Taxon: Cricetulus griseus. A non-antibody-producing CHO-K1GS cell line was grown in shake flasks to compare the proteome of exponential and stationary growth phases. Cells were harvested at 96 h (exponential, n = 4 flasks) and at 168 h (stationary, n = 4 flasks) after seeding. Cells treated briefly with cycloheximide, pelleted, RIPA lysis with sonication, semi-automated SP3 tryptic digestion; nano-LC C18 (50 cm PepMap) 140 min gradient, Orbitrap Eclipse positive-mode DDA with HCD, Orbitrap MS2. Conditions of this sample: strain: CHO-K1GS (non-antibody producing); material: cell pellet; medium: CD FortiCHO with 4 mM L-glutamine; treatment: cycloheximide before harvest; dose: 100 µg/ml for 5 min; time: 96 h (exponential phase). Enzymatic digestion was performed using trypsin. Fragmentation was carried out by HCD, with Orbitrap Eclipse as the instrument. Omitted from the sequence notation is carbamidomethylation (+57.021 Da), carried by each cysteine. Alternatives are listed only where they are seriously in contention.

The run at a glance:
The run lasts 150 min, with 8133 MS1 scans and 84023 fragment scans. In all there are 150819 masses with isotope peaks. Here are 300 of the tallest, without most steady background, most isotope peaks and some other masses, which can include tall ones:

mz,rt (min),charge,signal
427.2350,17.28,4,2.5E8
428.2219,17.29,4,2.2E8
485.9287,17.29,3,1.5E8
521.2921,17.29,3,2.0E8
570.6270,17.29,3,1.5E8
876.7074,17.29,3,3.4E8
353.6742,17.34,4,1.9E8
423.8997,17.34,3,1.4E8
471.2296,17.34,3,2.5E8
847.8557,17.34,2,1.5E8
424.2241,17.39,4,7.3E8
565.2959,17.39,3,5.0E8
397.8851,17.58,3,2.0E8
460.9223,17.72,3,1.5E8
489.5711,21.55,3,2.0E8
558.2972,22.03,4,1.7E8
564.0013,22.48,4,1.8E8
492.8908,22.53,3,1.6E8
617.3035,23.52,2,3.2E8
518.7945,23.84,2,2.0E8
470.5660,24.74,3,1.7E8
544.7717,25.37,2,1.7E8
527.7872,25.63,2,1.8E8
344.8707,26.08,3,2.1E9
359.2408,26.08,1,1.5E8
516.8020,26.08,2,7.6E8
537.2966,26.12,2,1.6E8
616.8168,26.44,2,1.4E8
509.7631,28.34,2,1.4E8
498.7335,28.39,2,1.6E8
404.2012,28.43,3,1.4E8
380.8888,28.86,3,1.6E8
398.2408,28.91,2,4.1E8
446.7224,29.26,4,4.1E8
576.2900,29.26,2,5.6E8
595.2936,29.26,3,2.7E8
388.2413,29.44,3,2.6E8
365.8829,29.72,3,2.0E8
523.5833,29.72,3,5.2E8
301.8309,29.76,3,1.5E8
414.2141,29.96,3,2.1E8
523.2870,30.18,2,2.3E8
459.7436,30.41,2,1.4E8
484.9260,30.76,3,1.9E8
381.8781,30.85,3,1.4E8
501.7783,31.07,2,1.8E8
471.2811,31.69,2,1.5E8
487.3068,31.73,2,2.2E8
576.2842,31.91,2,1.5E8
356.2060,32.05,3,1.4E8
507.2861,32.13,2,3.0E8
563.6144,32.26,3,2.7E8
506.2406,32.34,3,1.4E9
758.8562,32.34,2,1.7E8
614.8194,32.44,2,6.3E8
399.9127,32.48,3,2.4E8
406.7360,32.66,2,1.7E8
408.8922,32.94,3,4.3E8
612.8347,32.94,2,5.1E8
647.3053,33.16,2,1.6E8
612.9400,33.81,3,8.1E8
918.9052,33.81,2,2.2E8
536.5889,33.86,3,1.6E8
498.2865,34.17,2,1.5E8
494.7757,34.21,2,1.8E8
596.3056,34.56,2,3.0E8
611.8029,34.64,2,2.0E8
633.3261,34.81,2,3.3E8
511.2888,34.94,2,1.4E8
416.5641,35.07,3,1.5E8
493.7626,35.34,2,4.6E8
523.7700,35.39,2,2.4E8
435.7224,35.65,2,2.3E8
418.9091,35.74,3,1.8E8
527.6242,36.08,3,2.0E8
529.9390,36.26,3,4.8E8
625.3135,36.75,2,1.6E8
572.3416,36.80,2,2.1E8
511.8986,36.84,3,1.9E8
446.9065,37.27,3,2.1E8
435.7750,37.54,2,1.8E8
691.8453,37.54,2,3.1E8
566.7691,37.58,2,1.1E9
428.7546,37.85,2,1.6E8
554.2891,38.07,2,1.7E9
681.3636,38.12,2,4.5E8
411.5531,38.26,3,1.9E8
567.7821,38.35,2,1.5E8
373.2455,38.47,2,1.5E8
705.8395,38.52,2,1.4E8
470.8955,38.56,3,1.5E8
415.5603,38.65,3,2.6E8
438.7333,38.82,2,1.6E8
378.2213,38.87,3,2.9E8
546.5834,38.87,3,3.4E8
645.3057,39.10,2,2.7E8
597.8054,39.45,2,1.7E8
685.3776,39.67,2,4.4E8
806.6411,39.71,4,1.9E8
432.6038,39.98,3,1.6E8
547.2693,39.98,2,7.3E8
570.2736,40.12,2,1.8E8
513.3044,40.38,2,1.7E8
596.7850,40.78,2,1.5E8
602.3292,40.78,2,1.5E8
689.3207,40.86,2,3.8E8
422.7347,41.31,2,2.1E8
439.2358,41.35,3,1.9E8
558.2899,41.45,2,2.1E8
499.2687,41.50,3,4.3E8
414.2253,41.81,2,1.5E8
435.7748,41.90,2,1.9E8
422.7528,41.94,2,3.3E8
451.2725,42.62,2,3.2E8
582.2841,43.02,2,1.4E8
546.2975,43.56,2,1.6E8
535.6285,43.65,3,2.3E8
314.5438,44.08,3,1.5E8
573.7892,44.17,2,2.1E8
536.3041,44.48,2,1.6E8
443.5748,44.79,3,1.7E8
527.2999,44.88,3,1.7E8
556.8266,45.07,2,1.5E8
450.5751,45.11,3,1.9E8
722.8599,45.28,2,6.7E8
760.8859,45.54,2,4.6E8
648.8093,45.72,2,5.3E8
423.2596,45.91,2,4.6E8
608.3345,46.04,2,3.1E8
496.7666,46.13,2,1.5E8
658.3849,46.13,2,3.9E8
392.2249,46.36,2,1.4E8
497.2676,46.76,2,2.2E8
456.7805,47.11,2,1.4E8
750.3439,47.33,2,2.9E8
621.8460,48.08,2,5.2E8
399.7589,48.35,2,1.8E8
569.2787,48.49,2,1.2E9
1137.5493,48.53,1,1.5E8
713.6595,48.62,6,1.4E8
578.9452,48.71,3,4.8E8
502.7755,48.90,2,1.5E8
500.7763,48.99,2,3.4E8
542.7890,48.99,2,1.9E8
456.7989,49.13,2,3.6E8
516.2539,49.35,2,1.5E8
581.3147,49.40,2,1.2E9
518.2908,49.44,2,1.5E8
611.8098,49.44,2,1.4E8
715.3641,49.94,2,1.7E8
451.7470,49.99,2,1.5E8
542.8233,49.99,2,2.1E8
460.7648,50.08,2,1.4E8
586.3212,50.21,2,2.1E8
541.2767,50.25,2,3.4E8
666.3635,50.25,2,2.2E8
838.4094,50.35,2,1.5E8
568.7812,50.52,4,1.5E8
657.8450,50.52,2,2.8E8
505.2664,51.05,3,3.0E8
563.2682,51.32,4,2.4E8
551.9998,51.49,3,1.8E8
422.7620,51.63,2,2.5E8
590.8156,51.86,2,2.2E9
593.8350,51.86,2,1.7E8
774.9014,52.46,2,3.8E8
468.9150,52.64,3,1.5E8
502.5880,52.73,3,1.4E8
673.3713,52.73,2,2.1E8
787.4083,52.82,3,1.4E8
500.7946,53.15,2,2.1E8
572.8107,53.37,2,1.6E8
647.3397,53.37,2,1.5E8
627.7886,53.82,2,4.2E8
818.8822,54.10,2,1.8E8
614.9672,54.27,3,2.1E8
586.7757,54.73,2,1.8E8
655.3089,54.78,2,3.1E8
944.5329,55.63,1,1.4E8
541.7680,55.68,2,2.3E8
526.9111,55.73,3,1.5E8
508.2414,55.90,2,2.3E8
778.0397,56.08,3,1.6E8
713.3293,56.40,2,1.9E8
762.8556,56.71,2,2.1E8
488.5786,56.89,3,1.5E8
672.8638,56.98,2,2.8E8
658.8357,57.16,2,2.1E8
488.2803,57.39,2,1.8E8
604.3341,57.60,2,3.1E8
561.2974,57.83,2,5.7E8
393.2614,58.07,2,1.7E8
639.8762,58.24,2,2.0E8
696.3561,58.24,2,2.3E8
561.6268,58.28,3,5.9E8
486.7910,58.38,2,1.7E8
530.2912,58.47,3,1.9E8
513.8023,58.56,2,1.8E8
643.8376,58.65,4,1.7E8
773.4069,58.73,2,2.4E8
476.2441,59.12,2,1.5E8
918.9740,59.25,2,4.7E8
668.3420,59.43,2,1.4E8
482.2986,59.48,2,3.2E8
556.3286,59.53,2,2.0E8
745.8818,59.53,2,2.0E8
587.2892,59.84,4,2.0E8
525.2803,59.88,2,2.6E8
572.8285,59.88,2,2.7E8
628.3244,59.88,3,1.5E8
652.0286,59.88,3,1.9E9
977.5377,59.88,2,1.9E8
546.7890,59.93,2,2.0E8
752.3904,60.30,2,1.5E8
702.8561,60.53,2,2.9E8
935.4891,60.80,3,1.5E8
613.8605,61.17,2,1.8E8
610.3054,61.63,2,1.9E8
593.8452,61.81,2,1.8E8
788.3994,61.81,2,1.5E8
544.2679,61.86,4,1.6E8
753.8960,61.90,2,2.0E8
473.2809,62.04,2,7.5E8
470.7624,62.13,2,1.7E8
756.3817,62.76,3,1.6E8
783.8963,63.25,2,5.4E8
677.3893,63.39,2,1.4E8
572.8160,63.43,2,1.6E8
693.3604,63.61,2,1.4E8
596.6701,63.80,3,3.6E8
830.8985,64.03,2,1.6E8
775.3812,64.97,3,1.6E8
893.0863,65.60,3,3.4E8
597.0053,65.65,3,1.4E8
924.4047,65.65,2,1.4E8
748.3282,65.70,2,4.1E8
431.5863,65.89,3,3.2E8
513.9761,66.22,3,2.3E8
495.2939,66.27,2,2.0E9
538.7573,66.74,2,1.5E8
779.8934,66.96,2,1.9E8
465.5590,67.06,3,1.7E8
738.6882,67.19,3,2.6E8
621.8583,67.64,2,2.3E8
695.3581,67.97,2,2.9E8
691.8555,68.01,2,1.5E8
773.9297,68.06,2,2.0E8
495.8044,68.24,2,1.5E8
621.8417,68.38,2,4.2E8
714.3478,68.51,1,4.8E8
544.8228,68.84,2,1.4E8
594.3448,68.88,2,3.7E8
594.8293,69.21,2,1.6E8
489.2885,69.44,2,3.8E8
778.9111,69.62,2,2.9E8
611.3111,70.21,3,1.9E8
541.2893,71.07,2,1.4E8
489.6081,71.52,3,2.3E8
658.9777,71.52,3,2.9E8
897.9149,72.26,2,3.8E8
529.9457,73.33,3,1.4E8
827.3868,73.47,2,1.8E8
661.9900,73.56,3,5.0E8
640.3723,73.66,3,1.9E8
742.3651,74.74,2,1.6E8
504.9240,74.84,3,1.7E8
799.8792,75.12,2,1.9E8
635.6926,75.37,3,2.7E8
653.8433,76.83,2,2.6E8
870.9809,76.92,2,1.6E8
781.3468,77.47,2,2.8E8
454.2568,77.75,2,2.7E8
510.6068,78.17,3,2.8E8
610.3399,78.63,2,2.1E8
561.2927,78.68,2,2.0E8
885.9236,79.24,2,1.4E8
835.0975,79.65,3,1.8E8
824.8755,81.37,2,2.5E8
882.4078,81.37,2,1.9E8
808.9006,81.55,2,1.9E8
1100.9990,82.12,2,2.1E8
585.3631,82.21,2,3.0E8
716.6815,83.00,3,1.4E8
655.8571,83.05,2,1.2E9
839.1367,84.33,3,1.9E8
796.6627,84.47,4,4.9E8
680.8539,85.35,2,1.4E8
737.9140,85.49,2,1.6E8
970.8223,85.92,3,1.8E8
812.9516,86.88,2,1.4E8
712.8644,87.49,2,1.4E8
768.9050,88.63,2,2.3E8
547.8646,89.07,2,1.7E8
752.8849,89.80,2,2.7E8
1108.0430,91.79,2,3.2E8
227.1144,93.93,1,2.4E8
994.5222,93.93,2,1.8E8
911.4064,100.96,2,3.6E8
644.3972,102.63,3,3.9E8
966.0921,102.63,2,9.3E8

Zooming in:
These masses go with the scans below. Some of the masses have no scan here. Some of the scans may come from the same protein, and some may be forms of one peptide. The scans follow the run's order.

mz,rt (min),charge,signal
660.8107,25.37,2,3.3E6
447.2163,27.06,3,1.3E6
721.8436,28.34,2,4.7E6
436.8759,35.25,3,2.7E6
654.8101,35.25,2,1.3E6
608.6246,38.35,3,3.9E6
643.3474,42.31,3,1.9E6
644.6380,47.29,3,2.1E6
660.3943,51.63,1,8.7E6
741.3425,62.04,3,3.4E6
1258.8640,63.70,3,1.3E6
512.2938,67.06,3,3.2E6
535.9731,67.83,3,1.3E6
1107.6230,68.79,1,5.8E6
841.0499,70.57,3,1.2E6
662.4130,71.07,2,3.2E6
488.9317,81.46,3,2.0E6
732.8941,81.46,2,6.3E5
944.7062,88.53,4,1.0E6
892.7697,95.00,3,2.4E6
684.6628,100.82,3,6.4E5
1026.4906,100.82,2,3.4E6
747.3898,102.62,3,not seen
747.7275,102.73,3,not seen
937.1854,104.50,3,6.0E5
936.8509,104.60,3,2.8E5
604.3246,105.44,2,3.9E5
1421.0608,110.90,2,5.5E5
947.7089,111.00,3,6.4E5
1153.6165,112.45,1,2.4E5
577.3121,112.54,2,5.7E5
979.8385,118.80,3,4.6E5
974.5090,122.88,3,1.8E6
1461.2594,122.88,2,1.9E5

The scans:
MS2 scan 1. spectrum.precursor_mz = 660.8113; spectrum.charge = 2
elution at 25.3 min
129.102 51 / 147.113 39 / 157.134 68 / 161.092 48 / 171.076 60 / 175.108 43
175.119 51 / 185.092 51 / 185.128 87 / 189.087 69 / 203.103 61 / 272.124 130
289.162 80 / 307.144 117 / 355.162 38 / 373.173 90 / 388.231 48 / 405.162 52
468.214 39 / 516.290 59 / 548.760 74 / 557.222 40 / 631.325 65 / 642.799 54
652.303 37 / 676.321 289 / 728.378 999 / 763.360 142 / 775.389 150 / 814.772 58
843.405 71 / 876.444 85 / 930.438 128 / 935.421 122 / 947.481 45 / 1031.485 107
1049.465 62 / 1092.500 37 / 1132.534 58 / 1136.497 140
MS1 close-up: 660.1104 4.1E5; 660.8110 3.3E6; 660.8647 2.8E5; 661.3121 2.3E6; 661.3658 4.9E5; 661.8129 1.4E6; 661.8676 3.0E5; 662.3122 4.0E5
Peak labels: y5 676.321, y6 775.389, y9 1136.497, y7 935.421, b2 185.128, y2 289.162, a2 157.134, y8 1049.465, y4 516.290, y1 175.119, y3 388.231, y7^2+ 468.214, parent-NH3^2+ 652.303
Proposed peptide: LASNCVCQVNR 99%
Probably mixed in: STTTSDPPNICK (2+, m/z 660.81): y1 147.113, b2 189.087, y2 307.144, y5 631.325, y6 728.378, y7 843.405, y8 930.438, y9 1031.485, y10 1132.534

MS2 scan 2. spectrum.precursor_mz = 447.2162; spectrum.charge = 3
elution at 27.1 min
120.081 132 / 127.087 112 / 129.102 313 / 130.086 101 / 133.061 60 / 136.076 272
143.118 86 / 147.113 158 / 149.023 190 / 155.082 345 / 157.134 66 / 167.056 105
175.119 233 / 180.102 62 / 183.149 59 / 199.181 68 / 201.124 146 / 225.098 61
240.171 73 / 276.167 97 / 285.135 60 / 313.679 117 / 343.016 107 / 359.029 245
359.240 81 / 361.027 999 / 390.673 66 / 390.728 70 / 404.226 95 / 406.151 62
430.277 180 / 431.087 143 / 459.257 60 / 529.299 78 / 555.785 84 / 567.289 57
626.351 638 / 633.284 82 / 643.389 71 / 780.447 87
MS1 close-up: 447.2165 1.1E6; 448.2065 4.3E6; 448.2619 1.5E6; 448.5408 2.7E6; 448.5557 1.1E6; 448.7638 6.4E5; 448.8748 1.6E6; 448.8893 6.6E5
Peak labels: y1 175.119, y4 430.277, Imm-F 120.081, y7 780.447, y3 359.240, y6 643.389, y7^2+ 390.728, b6^2+ 406.151, y8^2+ 459.257
Proposed peptide: DCFHHNVAALR 99%

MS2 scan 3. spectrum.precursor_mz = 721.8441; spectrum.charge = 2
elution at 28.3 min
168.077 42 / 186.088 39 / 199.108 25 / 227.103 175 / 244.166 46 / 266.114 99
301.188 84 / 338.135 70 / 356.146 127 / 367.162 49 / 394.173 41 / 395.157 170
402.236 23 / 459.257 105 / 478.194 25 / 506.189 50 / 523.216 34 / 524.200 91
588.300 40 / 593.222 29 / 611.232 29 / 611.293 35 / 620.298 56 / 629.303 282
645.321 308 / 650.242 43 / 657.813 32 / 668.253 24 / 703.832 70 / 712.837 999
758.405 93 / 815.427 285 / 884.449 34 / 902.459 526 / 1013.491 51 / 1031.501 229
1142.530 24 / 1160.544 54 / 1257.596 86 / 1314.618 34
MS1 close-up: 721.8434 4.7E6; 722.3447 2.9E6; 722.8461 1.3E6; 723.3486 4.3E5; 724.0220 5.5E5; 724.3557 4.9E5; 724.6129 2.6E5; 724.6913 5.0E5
Peak labels: parent-H2O^2+ 712.837, y10 902.459, y7 645.321, y9 815.427, y13^2+ 629.303, y11 1031.501, int PE 227.103, b4-NH3 395.157, int PEE 356.146, y5 459.257, b3-NH3 266.114, y8 758.405, b5-NH3 524.200, y13 1257.596, y3 301.188, int PEE-H2O 338.135, y13-H2O^2+ 620.298, y12 1160.544, y11-H2O 1013.491, y2 244.166, b2-H2O 168.077, b4-H2O 394.173, y6 588.300, b2 186.088, y10-H2O 884.449, y14 1314.618, b5-H2O 523.216, y14^2+ 657.813, b6-NH3 611.232, int PE-CO 199.108, b7-NH3 668.253, y12-H2O 1142.530, y4 402.236
Proposed peptide: QGPEESGLGEGTGPK 99%

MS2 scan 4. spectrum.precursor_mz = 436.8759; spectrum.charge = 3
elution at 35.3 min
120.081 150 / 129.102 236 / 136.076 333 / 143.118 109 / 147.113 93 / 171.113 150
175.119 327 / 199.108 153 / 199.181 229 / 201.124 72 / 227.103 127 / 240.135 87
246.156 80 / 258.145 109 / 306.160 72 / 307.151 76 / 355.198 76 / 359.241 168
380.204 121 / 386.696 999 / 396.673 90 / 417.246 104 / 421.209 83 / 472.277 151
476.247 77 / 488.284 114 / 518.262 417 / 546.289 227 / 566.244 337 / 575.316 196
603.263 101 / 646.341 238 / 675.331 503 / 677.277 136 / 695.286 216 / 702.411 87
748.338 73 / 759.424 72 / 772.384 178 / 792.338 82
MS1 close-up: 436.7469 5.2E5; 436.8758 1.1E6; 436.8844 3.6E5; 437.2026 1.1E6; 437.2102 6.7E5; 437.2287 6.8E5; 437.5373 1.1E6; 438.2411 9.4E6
Peak labels: y1 175.119, y5 575.316, y3 359.241, y4 488.284, b5 603.263, y2 246.156
Proposed peptide: DTKEEMSELAR 90%

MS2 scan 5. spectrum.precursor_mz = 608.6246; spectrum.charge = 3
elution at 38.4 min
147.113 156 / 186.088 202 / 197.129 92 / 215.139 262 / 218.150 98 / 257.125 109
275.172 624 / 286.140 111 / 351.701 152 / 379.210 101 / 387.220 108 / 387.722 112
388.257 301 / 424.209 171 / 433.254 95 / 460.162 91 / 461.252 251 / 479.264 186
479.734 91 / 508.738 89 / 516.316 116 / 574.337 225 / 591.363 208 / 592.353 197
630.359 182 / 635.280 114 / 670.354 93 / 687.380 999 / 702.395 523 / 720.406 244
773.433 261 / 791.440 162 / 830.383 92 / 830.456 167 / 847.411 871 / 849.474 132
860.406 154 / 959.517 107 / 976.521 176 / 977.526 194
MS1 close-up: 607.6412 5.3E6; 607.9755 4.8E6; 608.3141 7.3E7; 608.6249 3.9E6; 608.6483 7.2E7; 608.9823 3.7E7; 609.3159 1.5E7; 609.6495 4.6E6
Peak labels: b5 635.280, b9-H2O^2+ 508.738
Proposed peptide: RFDSELSQAQEETQR 40%; CNECGKGFLQNQQLK 20%
Different peptides fit this precursor.
Probably mixed in: EIVHIQAGQCGNQIGAK (3+, m/z 608.31): y1 147.113, y2 218.150, y3 275.172, y4 388.257, b4 479.264, y5 516.316, y6 630.359, y7 687.380, b6 720.406, b7 791.440, y8 847.411, b9 976.521

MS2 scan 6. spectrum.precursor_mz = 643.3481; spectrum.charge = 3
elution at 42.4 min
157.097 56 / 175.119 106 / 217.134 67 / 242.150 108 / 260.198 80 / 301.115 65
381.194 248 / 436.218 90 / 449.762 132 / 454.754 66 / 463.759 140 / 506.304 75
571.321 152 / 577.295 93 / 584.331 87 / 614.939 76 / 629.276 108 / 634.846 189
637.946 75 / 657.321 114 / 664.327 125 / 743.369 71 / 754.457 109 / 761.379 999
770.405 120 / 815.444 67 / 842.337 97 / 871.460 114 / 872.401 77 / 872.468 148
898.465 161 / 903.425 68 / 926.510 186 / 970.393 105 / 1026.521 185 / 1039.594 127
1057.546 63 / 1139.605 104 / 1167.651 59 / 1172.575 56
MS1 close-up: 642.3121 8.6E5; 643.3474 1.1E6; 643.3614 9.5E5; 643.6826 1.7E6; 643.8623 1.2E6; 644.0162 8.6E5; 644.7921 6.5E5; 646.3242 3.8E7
Peak labels: y8 761.379, y8^2+ 381.194, b10 926.510, b10^2+ 463.759, b11 1039.594, y7 664.327, int LQ 242.150, y6 577.295, y9-H2O^2+ 436.218, b12^2+ 584.331, y8-H2O 743.369, a2 217.134, b10-H2O^2+ 454.754, b12 1167.651
Proposed peptide: PFGKPAGTGLLQPSGGTQSK 90%

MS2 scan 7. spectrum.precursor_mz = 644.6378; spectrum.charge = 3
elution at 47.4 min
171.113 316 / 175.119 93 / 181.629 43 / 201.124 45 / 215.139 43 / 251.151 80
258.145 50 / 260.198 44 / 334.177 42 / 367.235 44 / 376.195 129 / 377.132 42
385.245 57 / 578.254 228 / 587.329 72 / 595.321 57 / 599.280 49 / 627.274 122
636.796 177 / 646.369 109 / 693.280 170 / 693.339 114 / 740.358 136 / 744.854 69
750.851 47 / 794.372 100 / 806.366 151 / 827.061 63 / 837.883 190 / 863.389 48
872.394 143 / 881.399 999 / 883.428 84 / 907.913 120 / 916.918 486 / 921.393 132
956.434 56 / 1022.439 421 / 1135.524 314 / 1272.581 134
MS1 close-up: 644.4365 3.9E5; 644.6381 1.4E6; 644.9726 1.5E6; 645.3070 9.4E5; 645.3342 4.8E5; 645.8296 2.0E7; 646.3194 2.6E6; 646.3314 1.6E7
Peak labels: y16^2+ 881.399, y17^2+ 916.918, y9 1022.439, b2 171.113, y10 1135.524, y5 578.254, y15^2+ 837.883, y11^2+ 636.796, y6 693.280, y7 806.366, y16-H2O^2+ 872.394, y11 1272.581, y8 921.393, y3 376.195, y17-H2O^2+ 907.913, y12^2+ 693.339, y14^2+ 794.372, y1 175.119, int LH 251.151, b3 258.145, y13^2+ 750.851, int LT 215.139, int SSSD 377.132
Proposed peptide: VASSSDLHLTDIDSDSNR 99%

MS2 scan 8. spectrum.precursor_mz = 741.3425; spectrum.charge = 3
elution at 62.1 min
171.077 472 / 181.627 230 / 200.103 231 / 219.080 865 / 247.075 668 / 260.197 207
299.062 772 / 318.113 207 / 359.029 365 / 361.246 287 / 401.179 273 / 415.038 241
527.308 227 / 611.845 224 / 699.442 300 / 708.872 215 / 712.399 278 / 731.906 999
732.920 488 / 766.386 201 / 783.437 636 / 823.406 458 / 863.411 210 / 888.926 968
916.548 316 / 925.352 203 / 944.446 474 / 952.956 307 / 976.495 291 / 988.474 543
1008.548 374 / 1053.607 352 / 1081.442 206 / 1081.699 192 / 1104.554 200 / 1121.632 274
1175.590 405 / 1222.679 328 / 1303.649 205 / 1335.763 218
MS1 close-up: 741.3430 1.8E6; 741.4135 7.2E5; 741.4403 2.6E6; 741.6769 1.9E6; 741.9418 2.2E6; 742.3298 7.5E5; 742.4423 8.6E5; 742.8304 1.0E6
Peak labels: y15^2+ 888.926, a2 219.080, b2 247.075, y17^2+ 988.474, y16-NH3^2+ 944.446, y14^2+ 823.406, y10 1175.590, y16^2+ 952.956, y8 976.495, int AQ 200.103, y12^2+ 708.872, y7 863.411, b3 318.113, y11 1303.649, y13^2+ 766.386, y9 1104.554
Proposed peptide: DMAQMNDLQAQLEESNKEK 99%
Probably mixed in: REDLVVAPAGITLK (2+, m/z 741.44): y2 260.197, y3 361.246, b3 401.179, y7 699.442, b6 712.399, b7 783.437, b10 1008.548, y11 1081.699, b11 1121.632, b12 1222.679, b13 1335.763

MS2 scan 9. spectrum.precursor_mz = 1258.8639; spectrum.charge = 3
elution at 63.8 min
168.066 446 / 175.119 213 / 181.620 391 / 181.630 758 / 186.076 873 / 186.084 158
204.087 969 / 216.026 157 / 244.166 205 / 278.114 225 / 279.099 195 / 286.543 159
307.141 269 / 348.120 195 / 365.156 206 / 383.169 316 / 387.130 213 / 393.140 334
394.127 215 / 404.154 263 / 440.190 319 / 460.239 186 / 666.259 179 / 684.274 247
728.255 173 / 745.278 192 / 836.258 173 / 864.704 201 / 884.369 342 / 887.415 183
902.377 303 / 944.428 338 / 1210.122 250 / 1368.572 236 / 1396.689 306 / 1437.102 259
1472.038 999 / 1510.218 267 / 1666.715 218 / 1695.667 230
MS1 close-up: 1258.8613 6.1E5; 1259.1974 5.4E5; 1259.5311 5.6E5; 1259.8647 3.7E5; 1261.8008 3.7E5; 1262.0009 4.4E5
Peak labels: nothing assigned
Proposed peptide: no peptide assigned

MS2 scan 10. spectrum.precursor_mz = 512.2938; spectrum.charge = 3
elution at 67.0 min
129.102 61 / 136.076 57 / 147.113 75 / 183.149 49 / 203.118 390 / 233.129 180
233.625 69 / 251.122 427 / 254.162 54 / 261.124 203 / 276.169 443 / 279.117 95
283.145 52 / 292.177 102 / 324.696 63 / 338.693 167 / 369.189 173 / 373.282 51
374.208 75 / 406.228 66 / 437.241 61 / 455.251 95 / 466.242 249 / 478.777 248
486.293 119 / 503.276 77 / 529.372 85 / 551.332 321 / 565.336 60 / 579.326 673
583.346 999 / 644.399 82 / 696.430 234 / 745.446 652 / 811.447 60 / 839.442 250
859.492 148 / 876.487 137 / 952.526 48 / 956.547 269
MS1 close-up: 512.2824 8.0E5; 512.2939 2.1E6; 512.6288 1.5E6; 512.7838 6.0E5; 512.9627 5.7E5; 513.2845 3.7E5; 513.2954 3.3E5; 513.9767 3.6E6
Peak labels: y5 583.346, b5 579.326, a5 551.332, y8 956.547, b7 839.442, b4 466.242, y8^2+ 478.777, y6 696.430, int PY 261.124, int PY-CO 233.129, b3 369.189, b6^2+ 338.693, y7 859.492, y4 486.293, y5^2+ 292.177, int IPY 374.208, y1 147.113, b4^2+ 233.625, int PPLE 437.241, y1-H2O 129.102, y5-H2O 565.336, a7 811.447, Imm-Y 136.076, b2 254.162, b8 952.526
Proposed peptide: PRDPIPYLPPLEK 99%

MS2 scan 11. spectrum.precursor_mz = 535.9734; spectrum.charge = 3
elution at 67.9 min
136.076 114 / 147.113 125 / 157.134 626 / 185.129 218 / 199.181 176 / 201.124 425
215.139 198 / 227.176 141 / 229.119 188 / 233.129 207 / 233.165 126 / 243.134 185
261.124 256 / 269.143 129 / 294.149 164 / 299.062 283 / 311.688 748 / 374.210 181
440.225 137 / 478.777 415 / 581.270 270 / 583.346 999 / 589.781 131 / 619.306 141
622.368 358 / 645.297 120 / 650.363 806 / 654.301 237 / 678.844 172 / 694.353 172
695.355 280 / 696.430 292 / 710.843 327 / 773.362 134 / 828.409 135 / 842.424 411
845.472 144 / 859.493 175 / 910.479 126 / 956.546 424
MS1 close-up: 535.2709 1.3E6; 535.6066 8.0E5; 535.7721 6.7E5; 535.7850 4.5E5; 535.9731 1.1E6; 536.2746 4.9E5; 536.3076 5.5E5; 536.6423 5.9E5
Against scan 10, the neutral mass is about 71.04 Da heavier. The peaks in common include scan 10's y1, y5, y6, y7, y8 and y8^2+. Shifted by that mass, divided by the ion's charge: scan 10's b3 to 440.225 (b4 here), b4^2+ to 269.143 (b5^2+ here), b5 to 650.363 (b6 here), b6^2+ to 374.210 (b7^2+ here), b7 to 910.479 (b8 here).
Peak labels: y5 583.346, b6 650.363, y8 956.546, y8^2+ 478.777, a6 622.368, y6 696.430, b7^2+ 374.210, y7 859.493, b4 440.225, b5^2+ 269.143, b8 910.479, y1 147.113, Imm-Y 136.076
Proposed peptide: APRDPIPYLPPLEK 99%

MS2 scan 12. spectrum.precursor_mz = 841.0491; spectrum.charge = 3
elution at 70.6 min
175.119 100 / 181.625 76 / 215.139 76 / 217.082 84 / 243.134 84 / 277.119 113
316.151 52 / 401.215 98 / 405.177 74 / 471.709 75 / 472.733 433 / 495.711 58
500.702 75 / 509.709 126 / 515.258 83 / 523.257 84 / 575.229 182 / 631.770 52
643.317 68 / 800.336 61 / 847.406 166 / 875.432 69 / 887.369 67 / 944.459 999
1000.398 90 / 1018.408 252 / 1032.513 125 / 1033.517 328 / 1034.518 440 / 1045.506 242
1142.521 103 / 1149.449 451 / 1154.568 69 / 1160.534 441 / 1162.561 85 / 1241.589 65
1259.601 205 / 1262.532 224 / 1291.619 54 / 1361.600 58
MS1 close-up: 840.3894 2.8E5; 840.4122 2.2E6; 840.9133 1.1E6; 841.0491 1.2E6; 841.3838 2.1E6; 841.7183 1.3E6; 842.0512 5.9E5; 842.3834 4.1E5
Peak labels: y8 944.459, b10 1149.449, y10 1160.534, y8^2+ 472.733, b9 1018.408, y9 1045.506, b11 1262.532, y11 1259.601, b10^2+ 575.229, y7 847.406, b9^2+ 509.709, y10-H2O 1142.521, y1 175.119, y3 401.215, b9-H2O 1000.398, int DT 217.082, y9^2+ 523.257, y4 515.258, b9-H2O^2+ 500.702, y5 643.317, b8 887.369, y11-H2O 1241.589, b7 800.336, b12 1361.600, b11^2+ 631.770, int VDT 316.151
Proposed peptide: SSQHSLCSMMIVDTPGFQNPER 99%

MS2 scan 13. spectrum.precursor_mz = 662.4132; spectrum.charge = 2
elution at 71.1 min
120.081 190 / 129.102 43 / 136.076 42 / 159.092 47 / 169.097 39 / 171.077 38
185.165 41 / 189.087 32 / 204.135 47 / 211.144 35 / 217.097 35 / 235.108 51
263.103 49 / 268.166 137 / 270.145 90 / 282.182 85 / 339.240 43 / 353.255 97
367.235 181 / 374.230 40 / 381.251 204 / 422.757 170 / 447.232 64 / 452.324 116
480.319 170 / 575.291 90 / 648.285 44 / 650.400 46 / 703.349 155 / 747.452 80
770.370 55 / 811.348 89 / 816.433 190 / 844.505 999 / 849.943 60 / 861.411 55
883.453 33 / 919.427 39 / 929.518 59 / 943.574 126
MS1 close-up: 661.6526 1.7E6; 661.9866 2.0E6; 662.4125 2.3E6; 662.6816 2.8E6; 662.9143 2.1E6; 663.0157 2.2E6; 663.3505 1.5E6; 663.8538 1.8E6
Peak labels: y8 844.505, b4 381.251, int PAVV 367.235, b5 480.319, y8^2+ 422.757, int PAV 268.166, y9 943.574, a5 452.324, a4 353.255, b3 282.182, y7 747.452, y6 650.400, y7^2+ 374.230, int PA 169.097, b2 211.144
Proposed peptide: LPAVVPPPPPALR 99%
Probably mixed in: STVPESVTQQILQQSQGR (3+, m/z 662.68): b2 189.087, y4 447.232, y5 575.291, y6 703.349, y7 816.433, y8 929.518

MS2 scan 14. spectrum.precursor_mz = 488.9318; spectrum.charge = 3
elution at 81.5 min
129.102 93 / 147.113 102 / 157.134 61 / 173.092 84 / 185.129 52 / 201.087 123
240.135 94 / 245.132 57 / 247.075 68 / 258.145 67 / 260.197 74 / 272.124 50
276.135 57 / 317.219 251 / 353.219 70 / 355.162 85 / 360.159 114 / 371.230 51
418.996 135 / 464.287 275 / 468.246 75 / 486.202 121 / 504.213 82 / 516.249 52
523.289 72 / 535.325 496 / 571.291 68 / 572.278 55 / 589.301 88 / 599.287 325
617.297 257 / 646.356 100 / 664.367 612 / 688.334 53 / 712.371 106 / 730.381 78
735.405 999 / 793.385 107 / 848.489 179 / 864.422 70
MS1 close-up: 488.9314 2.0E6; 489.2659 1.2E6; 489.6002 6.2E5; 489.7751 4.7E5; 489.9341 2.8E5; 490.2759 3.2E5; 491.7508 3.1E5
Peak labels: y7 735.405, y6 664.367, y5 535.325, b5-H2O 599.287, y4 464.287, b5 617.297, y3 317.219, y8 848.489, int AE 201.087, b4-H2O 486.202, int DML 360.159, b6-H2O 712.371, y1 147.113, y6-H2O 646.356, b2-H2O 240.135, y1-H2O 129.102, a5 589.301, b3-H2O 355.162, int AE-CO 173.092, b4 504.213, b6 730.381, y2 260.197, int DM 247.075, b2 258.145, int LA-CO 157.134, int ML 245.132, int AFG 276.135, int LA 185.129, int AEA 272.124
Proposed peptide: EKDMLLAEAFGLK 99%

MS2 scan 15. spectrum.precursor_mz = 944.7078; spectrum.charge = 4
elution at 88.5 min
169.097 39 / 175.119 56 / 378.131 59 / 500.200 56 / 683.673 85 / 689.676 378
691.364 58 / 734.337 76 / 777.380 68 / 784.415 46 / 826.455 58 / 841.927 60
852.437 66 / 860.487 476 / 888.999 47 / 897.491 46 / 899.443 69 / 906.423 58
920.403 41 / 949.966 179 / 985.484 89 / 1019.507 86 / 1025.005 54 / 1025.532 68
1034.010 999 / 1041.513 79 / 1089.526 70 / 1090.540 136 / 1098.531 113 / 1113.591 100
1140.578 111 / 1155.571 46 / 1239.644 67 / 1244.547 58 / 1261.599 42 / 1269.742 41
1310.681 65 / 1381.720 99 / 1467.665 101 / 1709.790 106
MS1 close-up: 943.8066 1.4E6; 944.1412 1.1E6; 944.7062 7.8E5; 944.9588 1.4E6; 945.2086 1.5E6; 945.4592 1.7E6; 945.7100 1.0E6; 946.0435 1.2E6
Peak labels: y20^2+ 1034.010, y20^3+ 689.676, y18^2+ 949.966, b9 1090.540, y21^2+ 1098.531, y10 1140.578, b14 1709.790, b12 1467.665, y13 1381.720, y19^2+ 985.484, b8 1019.507, b12^2+ 734.337, y21-H2O^2+ 1089.526, y17^2+ 899.443, b6 777.380, y11 1239.644, y12 1310.681, y16^2+ 841.927, int FDD 378.131, b7 906.423, y7 826.455, y13^2+ 691.364, y1 175.119, int PATDD 500.200, y20-H2O^2+ 1025.005, y15^2+ 784.415, y8 897.491, int PA 169.097
Proposed peptide: YKEENIELAFDDLEPATDDSVAAVDQASHQSLVR 99%

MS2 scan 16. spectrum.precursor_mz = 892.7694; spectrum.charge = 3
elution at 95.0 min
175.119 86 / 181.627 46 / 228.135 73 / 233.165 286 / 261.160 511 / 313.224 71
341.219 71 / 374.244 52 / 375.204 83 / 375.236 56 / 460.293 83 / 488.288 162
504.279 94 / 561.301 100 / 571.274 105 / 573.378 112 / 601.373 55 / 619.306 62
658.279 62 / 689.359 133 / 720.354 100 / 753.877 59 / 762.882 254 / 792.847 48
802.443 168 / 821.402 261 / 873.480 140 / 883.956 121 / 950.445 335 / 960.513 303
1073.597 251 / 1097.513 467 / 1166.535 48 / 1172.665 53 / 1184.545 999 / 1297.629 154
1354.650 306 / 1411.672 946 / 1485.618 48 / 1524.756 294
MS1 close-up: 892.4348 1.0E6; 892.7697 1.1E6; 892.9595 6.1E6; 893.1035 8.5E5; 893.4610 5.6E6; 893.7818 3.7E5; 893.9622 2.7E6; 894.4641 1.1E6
Peak labels: nothing assigned
Proposed peptide: none found
Part of the spectrum fits: LFIGGLSFETTDESLR (2+, m/z 892.96): y1 175.119, b2 261.160, b3 374.244, y3 375.236, b5 488.288, y4 504.279, b6 601.373, y5 619.306, y6 720.354, y7 821.402, y8 950.445, y9 1097.513, y10 1184.545, y11 1297.629, y12 1354.650, y13 1411.672, y14 1524.756

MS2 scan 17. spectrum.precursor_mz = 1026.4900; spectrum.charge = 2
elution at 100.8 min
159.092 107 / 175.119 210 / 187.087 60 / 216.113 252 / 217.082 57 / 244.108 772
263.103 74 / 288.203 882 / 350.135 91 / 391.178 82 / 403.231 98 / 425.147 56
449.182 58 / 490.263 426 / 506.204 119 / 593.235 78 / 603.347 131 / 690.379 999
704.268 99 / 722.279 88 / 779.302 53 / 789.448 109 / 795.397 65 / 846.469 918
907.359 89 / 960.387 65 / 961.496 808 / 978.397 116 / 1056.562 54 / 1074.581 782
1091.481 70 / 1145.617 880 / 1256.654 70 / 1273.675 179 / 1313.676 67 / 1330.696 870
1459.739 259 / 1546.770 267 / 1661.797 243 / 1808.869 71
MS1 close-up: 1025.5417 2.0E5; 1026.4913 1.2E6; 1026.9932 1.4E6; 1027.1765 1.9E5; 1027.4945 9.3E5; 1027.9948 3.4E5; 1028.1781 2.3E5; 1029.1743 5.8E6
Peak labels: y6 690.379, y8 846.469, y2 288.203, y11 1145.617, y13 1330.696, y9 961.496, y10 1074.581, b2 244.108, y4 490.263, y15 1546.770, y14 1459.739, a2 216.113, y16 1661.797, y1 175.119, y12 1273.675, y5 603.347, b4 506.204, b9 978.397, y7 789.448, Imm-W 159.092, b6-H2O 704.268, y3 403.231, int FDS 350.135, b8 907.359, b6 722.279, b3 391.178, b5 593.235, int FD 263.103, y17 1808.869, y12-NH3 1256.654, b10 1091.481, y13-NH3 1313.676, b9-H2O 960.387, int WFD 449.182, int SE 217.082, y10-H2O 1056.562, b7 779.302
Proposed peptide: GWFDSEGQALDGVSISDLR 99%

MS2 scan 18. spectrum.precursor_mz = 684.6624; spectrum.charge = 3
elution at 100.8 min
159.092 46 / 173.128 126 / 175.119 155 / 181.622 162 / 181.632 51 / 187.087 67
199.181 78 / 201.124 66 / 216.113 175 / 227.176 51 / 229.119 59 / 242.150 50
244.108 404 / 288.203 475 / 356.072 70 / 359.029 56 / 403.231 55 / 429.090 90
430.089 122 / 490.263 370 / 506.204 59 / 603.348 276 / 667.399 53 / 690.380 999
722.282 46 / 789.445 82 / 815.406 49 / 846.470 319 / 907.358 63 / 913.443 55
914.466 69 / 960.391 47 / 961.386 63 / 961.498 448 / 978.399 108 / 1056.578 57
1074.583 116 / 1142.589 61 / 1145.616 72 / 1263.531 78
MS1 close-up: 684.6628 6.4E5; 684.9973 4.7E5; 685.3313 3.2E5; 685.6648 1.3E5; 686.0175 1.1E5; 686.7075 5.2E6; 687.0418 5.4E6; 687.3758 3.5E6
The same neutral mass as scan 17, in a different charge state and at about the same time. Recurring here: scan 17's y4, y5, y6, y7, y8, y9, y10 and y11.
Peak labels: y6 690.380, y2 288.203, y9 961.498, b2 244.108, y4 490.263, y8 846.470, y5 603.348, a2 216.113, y1 175.119, int SI-CO 173.128, y10 1074.583, b9 978.399, y7 789.445, b12 1263.531, y11 1145.616, int SI 201.124, b8 907.358, b4 506.204, int LD 229.119, y10-H2O 1056.578, y3 403.231, b9-H2O 960.391, b6 722.282, Imm-W 159.092
Proposed peptide: GWFDSEGQALDGVSISDLR 99%

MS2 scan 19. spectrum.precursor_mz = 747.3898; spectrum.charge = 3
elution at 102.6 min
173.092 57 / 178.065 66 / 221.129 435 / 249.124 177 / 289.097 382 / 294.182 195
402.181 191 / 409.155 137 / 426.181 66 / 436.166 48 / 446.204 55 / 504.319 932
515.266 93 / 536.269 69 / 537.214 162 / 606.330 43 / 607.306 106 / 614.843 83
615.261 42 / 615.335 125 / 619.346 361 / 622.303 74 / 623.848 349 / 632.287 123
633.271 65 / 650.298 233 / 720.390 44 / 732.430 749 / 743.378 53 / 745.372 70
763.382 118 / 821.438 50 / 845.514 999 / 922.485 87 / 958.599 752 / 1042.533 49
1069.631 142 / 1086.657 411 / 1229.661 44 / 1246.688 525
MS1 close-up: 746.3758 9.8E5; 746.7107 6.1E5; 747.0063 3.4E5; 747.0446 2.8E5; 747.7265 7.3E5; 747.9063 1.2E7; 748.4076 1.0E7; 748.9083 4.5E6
Peak labels: y7 607.306, y10 922.485, y6 536.269, y9 821.438, b9 1042.533, y8 720.390
Proposed peptide: TTSFQHLVQYLTTIAGTSGSK 90%
Probably mixed in: TFCQLILDPIFK (2+, m/z 747.91): b2 249.124, y2 294.182, b3 409.155, y4 504.319, b4 537.214, y5 619.346, b5 650.298, y6 732.430, b6 763.382, y7 845.514, y8 958.599, y9 1086.657, y10 1246.688

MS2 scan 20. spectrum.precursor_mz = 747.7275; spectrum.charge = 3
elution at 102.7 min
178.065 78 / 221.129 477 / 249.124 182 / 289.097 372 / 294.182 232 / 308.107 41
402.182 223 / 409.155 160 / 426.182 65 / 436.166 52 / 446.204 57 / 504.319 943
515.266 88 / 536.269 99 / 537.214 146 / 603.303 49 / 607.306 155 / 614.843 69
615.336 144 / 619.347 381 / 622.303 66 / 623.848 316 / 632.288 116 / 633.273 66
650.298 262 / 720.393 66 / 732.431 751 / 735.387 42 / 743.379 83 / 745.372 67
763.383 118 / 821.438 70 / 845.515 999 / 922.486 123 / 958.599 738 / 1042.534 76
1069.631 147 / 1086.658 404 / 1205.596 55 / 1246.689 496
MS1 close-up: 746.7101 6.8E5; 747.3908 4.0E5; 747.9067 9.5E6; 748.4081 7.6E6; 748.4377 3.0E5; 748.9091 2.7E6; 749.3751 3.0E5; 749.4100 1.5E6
Peak labels: y7 607.306, y10 922.486, y6 536.269, b9 1042.534, y9 821.438, y8 720.393, b10 1205.596, b10^2+ 603.303
Proposed peptide: TTSFQHLVQYLTTIAGTSGSK selected as M+1 90%

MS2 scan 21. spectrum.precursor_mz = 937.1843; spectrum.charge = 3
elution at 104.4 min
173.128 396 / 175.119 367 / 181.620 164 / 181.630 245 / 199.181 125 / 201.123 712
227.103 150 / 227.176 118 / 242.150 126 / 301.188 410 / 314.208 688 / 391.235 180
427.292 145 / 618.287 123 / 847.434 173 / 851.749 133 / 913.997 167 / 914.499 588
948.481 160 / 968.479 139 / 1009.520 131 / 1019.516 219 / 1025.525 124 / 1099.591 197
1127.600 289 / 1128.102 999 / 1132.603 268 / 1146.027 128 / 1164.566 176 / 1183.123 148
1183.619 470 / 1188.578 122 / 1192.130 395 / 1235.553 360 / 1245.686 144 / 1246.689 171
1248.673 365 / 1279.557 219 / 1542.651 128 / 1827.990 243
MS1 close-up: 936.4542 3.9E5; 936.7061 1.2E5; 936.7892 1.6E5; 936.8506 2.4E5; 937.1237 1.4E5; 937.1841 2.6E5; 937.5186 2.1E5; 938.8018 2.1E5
Peak labels: y23^2+ isotope 1128.102, b2 201.123, b3 314.208, y18^2+ isotope 914.499, y24-NH3^2+ isotope 1183.619, y3 301.188, a2 173.128, y23^2+ 1127.600, y12 1132.603, y11 1019.516, y9 847.434, y13 isotope 1246.689, y18^2+ 913.997, y10 948.481, y24-NH3^2+ 1183.123, b4 427.292, y13 1245.686
Proposed peptide: TVLLQGGEALPFSHLILATGSTGPFPGK selected as M+1 85%

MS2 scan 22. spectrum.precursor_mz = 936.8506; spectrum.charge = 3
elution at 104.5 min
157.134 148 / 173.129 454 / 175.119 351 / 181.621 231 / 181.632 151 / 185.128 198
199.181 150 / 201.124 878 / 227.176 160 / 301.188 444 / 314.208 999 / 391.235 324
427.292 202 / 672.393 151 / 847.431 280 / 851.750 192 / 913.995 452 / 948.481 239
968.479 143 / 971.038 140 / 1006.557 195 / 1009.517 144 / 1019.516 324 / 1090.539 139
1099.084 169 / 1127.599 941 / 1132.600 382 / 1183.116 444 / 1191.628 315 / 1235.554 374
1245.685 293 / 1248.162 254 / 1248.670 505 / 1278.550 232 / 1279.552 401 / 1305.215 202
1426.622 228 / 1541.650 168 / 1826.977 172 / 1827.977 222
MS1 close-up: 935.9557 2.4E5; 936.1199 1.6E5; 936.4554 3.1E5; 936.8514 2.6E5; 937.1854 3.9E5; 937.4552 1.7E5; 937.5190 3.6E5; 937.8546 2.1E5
Peak labels: b3 314.208, y23^2+ 1127.599, b2 201.124, y25^2+ isotope 1248.670, a2 173.129, y18^2+ 913.995, y3 301.188, y24-NH3^2+ 1183.116, y12 1132.600, y11 1019.516, y24^2+ 1191.628, y13 1245.685, y9 847.431, y25^2+ 1248.162, y10 948.481, y18 isotope 1827.977, b4 427.292, int AL 185.128, y18 1826.977, y22^2+ 1099.084, int LL 227.176, int LL-CO 199.181, int AL-CO 157.134
Proposed peptide: TVLLQGGEALPFSHLILATGSTGPFPGK 90%

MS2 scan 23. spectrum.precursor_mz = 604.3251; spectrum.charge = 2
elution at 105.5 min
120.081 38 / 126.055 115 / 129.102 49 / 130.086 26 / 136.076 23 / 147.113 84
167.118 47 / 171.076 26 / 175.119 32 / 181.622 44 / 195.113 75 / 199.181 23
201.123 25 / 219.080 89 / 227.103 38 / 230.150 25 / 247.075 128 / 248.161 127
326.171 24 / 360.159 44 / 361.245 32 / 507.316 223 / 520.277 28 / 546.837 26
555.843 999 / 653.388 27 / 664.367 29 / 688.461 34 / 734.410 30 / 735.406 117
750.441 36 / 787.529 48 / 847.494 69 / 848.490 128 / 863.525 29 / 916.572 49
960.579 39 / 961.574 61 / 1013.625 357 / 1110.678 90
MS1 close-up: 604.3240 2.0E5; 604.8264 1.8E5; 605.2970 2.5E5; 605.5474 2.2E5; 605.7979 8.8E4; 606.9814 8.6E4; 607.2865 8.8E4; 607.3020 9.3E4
Against scan 14, this peptide measures about 257.14 Da lighter. Recurring here: that scan's y1, y6, y7 and y8. Moved by the same mass: that scan's b4 to 247.075 (b2 here), b5 to 360.159 (b3 here).
Peak labels: y8 848.490, b2 247.075, y7 735.406, a2 219.080, y1 147.113, y9 961.574, y1-H2O 129.102, b3 360.159, Imm-F 120.081, y6 664.367, y1-NH3 130.086
Proposed peptide: DMLLAEAFGLK 99%

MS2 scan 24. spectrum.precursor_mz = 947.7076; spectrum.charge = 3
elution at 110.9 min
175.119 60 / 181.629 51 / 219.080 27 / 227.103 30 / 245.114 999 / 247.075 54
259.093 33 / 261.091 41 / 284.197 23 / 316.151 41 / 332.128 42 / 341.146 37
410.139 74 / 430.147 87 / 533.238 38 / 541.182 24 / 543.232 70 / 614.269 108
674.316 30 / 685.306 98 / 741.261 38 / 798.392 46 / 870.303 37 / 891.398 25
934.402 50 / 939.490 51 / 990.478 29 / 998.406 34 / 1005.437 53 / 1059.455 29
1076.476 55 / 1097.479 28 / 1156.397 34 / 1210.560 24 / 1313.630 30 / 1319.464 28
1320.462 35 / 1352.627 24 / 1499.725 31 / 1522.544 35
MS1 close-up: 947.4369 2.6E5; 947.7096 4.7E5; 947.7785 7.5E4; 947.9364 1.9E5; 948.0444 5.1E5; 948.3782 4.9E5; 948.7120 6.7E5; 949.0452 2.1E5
Peak labels: y2 245.114, b3 410.139, y10-H2O 1076.476, b2 247.075, int MEA 332.128, y3 316.151, int ME 261.091, b6 741.261, b7 870.303, int PEN 341.146, b12 isotope 1320.462, b11 1156.397, int PENGYL 674.316, y2-H2O 227.103, b12 1319.464, a2 219.080, b4 541.182
Proposed peptide: DMYMEAEGGDGYMAPENGYLMEAAPE 90%

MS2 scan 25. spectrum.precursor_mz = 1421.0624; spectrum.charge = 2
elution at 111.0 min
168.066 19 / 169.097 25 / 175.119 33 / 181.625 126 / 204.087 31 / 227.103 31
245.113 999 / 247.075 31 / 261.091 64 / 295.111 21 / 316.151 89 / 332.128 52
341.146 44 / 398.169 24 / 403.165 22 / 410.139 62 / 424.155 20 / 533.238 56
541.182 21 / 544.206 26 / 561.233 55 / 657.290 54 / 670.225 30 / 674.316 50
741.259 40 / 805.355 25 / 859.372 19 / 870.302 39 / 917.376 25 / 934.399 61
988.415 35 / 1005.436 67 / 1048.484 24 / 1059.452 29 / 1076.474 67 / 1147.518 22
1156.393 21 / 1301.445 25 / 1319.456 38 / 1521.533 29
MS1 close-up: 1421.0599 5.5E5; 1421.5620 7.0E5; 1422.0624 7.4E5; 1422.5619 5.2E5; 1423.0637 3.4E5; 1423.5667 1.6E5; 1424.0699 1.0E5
The same neutral mass as scan 24, at another charge and at about the same time. Shared peaks include that scan's b3, b4, b6, b7, b11, b12, y2 and y3.
Peak labels: y2 245.113, y3 316.151, y10-H2O 1076.474, int ME 261.091, b3 410.139, int PENGY 561.233, int MEA 332.128, int PENGYL 674.316, int PEN 341.146, b6 741.259, b7 870.302, b12 1319.456, b2 247.075, y2-H2O 227.103, b5 670.225, b14 1521.533, int AP 169.097, b12-H2O 1301.445, int PENG 398.169, int MEAA 403.165, b4 541.182, b11 1156.393, int MY 295.111, int YME 424.155
Proposed peptide: DMYMEAEGGDGYMAPENGYLMEAAPE 90%

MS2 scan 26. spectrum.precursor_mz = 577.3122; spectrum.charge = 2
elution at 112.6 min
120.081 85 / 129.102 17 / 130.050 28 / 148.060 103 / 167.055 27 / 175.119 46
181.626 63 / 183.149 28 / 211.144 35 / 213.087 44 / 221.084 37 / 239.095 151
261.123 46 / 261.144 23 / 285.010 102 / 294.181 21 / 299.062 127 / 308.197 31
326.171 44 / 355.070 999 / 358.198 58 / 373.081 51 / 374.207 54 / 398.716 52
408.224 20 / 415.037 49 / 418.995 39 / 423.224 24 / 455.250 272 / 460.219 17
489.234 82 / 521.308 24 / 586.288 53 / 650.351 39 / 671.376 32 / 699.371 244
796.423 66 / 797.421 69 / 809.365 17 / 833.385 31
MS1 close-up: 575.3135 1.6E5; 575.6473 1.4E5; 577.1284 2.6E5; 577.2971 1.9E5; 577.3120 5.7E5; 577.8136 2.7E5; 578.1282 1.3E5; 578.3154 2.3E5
Peak labels: y4 455.250, b6 699.371, y1 148.060, b7 796.423, y3 358.198, int IPY 374.207, b5 586.288, b2 213.087, b3 326.171, a6 671.376, int PIP 308.197, y1-H2O 130.050, b4 423.224, y2 261.144
Proposed peptide: DPIPYLPPLE 99%

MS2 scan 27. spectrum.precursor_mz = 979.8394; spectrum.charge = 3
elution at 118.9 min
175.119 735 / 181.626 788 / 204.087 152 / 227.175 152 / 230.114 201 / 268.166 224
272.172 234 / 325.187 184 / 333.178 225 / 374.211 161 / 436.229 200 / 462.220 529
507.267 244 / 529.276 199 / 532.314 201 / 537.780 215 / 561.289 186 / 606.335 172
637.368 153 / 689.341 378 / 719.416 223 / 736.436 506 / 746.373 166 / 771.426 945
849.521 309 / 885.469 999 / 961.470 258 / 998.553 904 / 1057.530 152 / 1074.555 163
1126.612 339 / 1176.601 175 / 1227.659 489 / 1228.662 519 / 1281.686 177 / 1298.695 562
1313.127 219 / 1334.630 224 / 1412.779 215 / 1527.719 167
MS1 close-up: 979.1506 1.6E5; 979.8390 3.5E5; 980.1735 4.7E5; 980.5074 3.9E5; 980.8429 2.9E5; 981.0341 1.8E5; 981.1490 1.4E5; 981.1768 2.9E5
Peak labels: y8 885.469, y7 771.426, y9 998.553, y12 1298.695, y4 462.220, y11 isotope 1228.662, y11 1227.659, y10 1126.612, b9 961.470, y3 333.178, int TQ 230.114, y5 561.289, int LNP 325.187, b7 746.373, b10 1074.555, b3 374.211, b2 227.175, b10-NH3 1057.530
Proposed peptide: LLM(ox)SDGLNTLSSFMLATQLNPLVEGEK 99%

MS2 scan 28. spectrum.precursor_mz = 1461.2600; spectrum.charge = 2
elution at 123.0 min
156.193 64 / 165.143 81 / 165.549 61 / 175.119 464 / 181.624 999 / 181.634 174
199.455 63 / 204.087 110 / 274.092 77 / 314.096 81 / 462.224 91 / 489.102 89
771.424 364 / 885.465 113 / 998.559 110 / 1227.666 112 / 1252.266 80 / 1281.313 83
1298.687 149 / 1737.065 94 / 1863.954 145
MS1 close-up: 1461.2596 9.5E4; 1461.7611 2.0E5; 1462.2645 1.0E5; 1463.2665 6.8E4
Against scan 27, this peptide measures about 15.99 Da lighter. Recurring here: scan 27's y4, y7, y8, y9, y11 and y12.
Peak labels: y7 771.424, y12 1298.687, y17 1863.954, y8 885.465, y11 1227.666, y9 998.559, y4 462.224
Proposed peptide: LLMSDGLNTLSSFMLATQLNPLVEGEK 90%

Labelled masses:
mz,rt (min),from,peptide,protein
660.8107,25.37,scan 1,LASNCVCQVNR,Rpa1
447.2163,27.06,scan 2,DCFHHNVAALR,Aifm2
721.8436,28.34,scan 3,QGPEESGLGEGTGPK,Myo18a
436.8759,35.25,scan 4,DTKEEMSELAR,Myo18a
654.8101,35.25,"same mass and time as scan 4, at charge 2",DTKEEMSELAR,Myo18a
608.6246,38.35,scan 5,RFDSELSQAQEETQR (only a guess),"Myo18a, if the peptide is right"
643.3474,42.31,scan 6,PFGKPAGTGLLQPSGGTQSK,Rpa1
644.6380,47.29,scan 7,VASSSDLHLTDIDSDSNR,Myo18a
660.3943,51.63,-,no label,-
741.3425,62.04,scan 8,DMAQMNDLQAQLEESNKEK,Myo18a
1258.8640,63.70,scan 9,no label,-
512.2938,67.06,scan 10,PRDPIPYLPPLEK,Snrnp70
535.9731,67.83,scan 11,APRDPIPYLPPLEK,Snrnp70
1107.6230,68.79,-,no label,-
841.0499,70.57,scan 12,SSQHSLCSMMIVDTPGFQNPER,Myo18a
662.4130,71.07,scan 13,LPAVVPPPPPALR,Myo18a
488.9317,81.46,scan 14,EKDMLLAEAFGLK,Myo18a
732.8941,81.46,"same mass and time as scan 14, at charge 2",EKDMLLAEAFGLK,Myo18a
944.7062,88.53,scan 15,YKEENIELAFDDLEPATDDSVAAVDQASHQSLVR,Myo18a
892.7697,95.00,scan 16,no label,-
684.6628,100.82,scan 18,GWFDSEGQALDGVSISDLR,Rpa1
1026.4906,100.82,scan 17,GWFDSEGQALDGVSISDLR,Rpa1
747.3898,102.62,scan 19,TTSFQHLVQYLTTIAGTSGSK,Myo18a
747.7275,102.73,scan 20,TTSFQHLVQYLTTIAGTSGSK selected as M+1,Myo18a
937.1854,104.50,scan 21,TVLLQGGEALPFSHLILATGSTGPFPGK selected as M+1,Aifm2
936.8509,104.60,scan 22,TVLLQGGEALPFSHLILATGSTGPFPGK,Aifm2
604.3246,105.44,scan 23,DMLLAEAFGLK,Myo18a
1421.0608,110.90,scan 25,DMYMEAEGGDGYMAPENGYLMEAAPE,Snrnp70
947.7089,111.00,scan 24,DMYMEAEGGDGYMAPENGYLMEAAPE,Snrnp70
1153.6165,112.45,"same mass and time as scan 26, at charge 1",DPIPYLPPLE,Snrnp70
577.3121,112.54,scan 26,DPIPYLPPLE,Snrnp70
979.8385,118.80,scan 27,LLM(ox)SDGLNTLSSFMLATQLNPLVEGEK,Rpa1
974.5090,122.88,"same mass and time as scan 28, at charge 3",LLMSDGLNTLSSFMLATQLNPLVEGEK,Rpa1
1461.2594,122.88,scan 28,LLMSDGLNTLSSFMLATQLNPLVEGEK,Rpa1

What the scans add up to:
- Scans 1, 6, 17, 18, 27 and 28: 4 peptides of Replication protein A subunit (Rpa1, A0A8C2LNG9). These scans cover residues 44-81, 169-188 and 418-436 of its 619 residues.
- Scans 2, 21 and 22: 2 peptides of Ferroptosis suppressor protein 1 (Aifm2, A0A9J7F115). These scans cover residues 69-79 and 116-143 of its 399 residues.
- Scans 3, 4, 7, 8, 12, 13, 14, 15, 19, 20 and 23: 10 peptides of Unconventional myosin-XVIIIa (Myo18a, A0A9J7H4R5). These scans cover residues 70-87, 207-219, 553-573, 779-793, 825-846, 883-916, 1535-1547, 1820-1838 and 1930-1940 of its 2488 residues. Scan 5 may belong here too.
- Scans 10, 11, 24, 25 and 26: 4 peptides of U1 small nuclear ribonucleoprotein 70 kDa (Snrnp70, G3HZY5). These scans cover residues 14-27 and 420-445 of its 445 residues.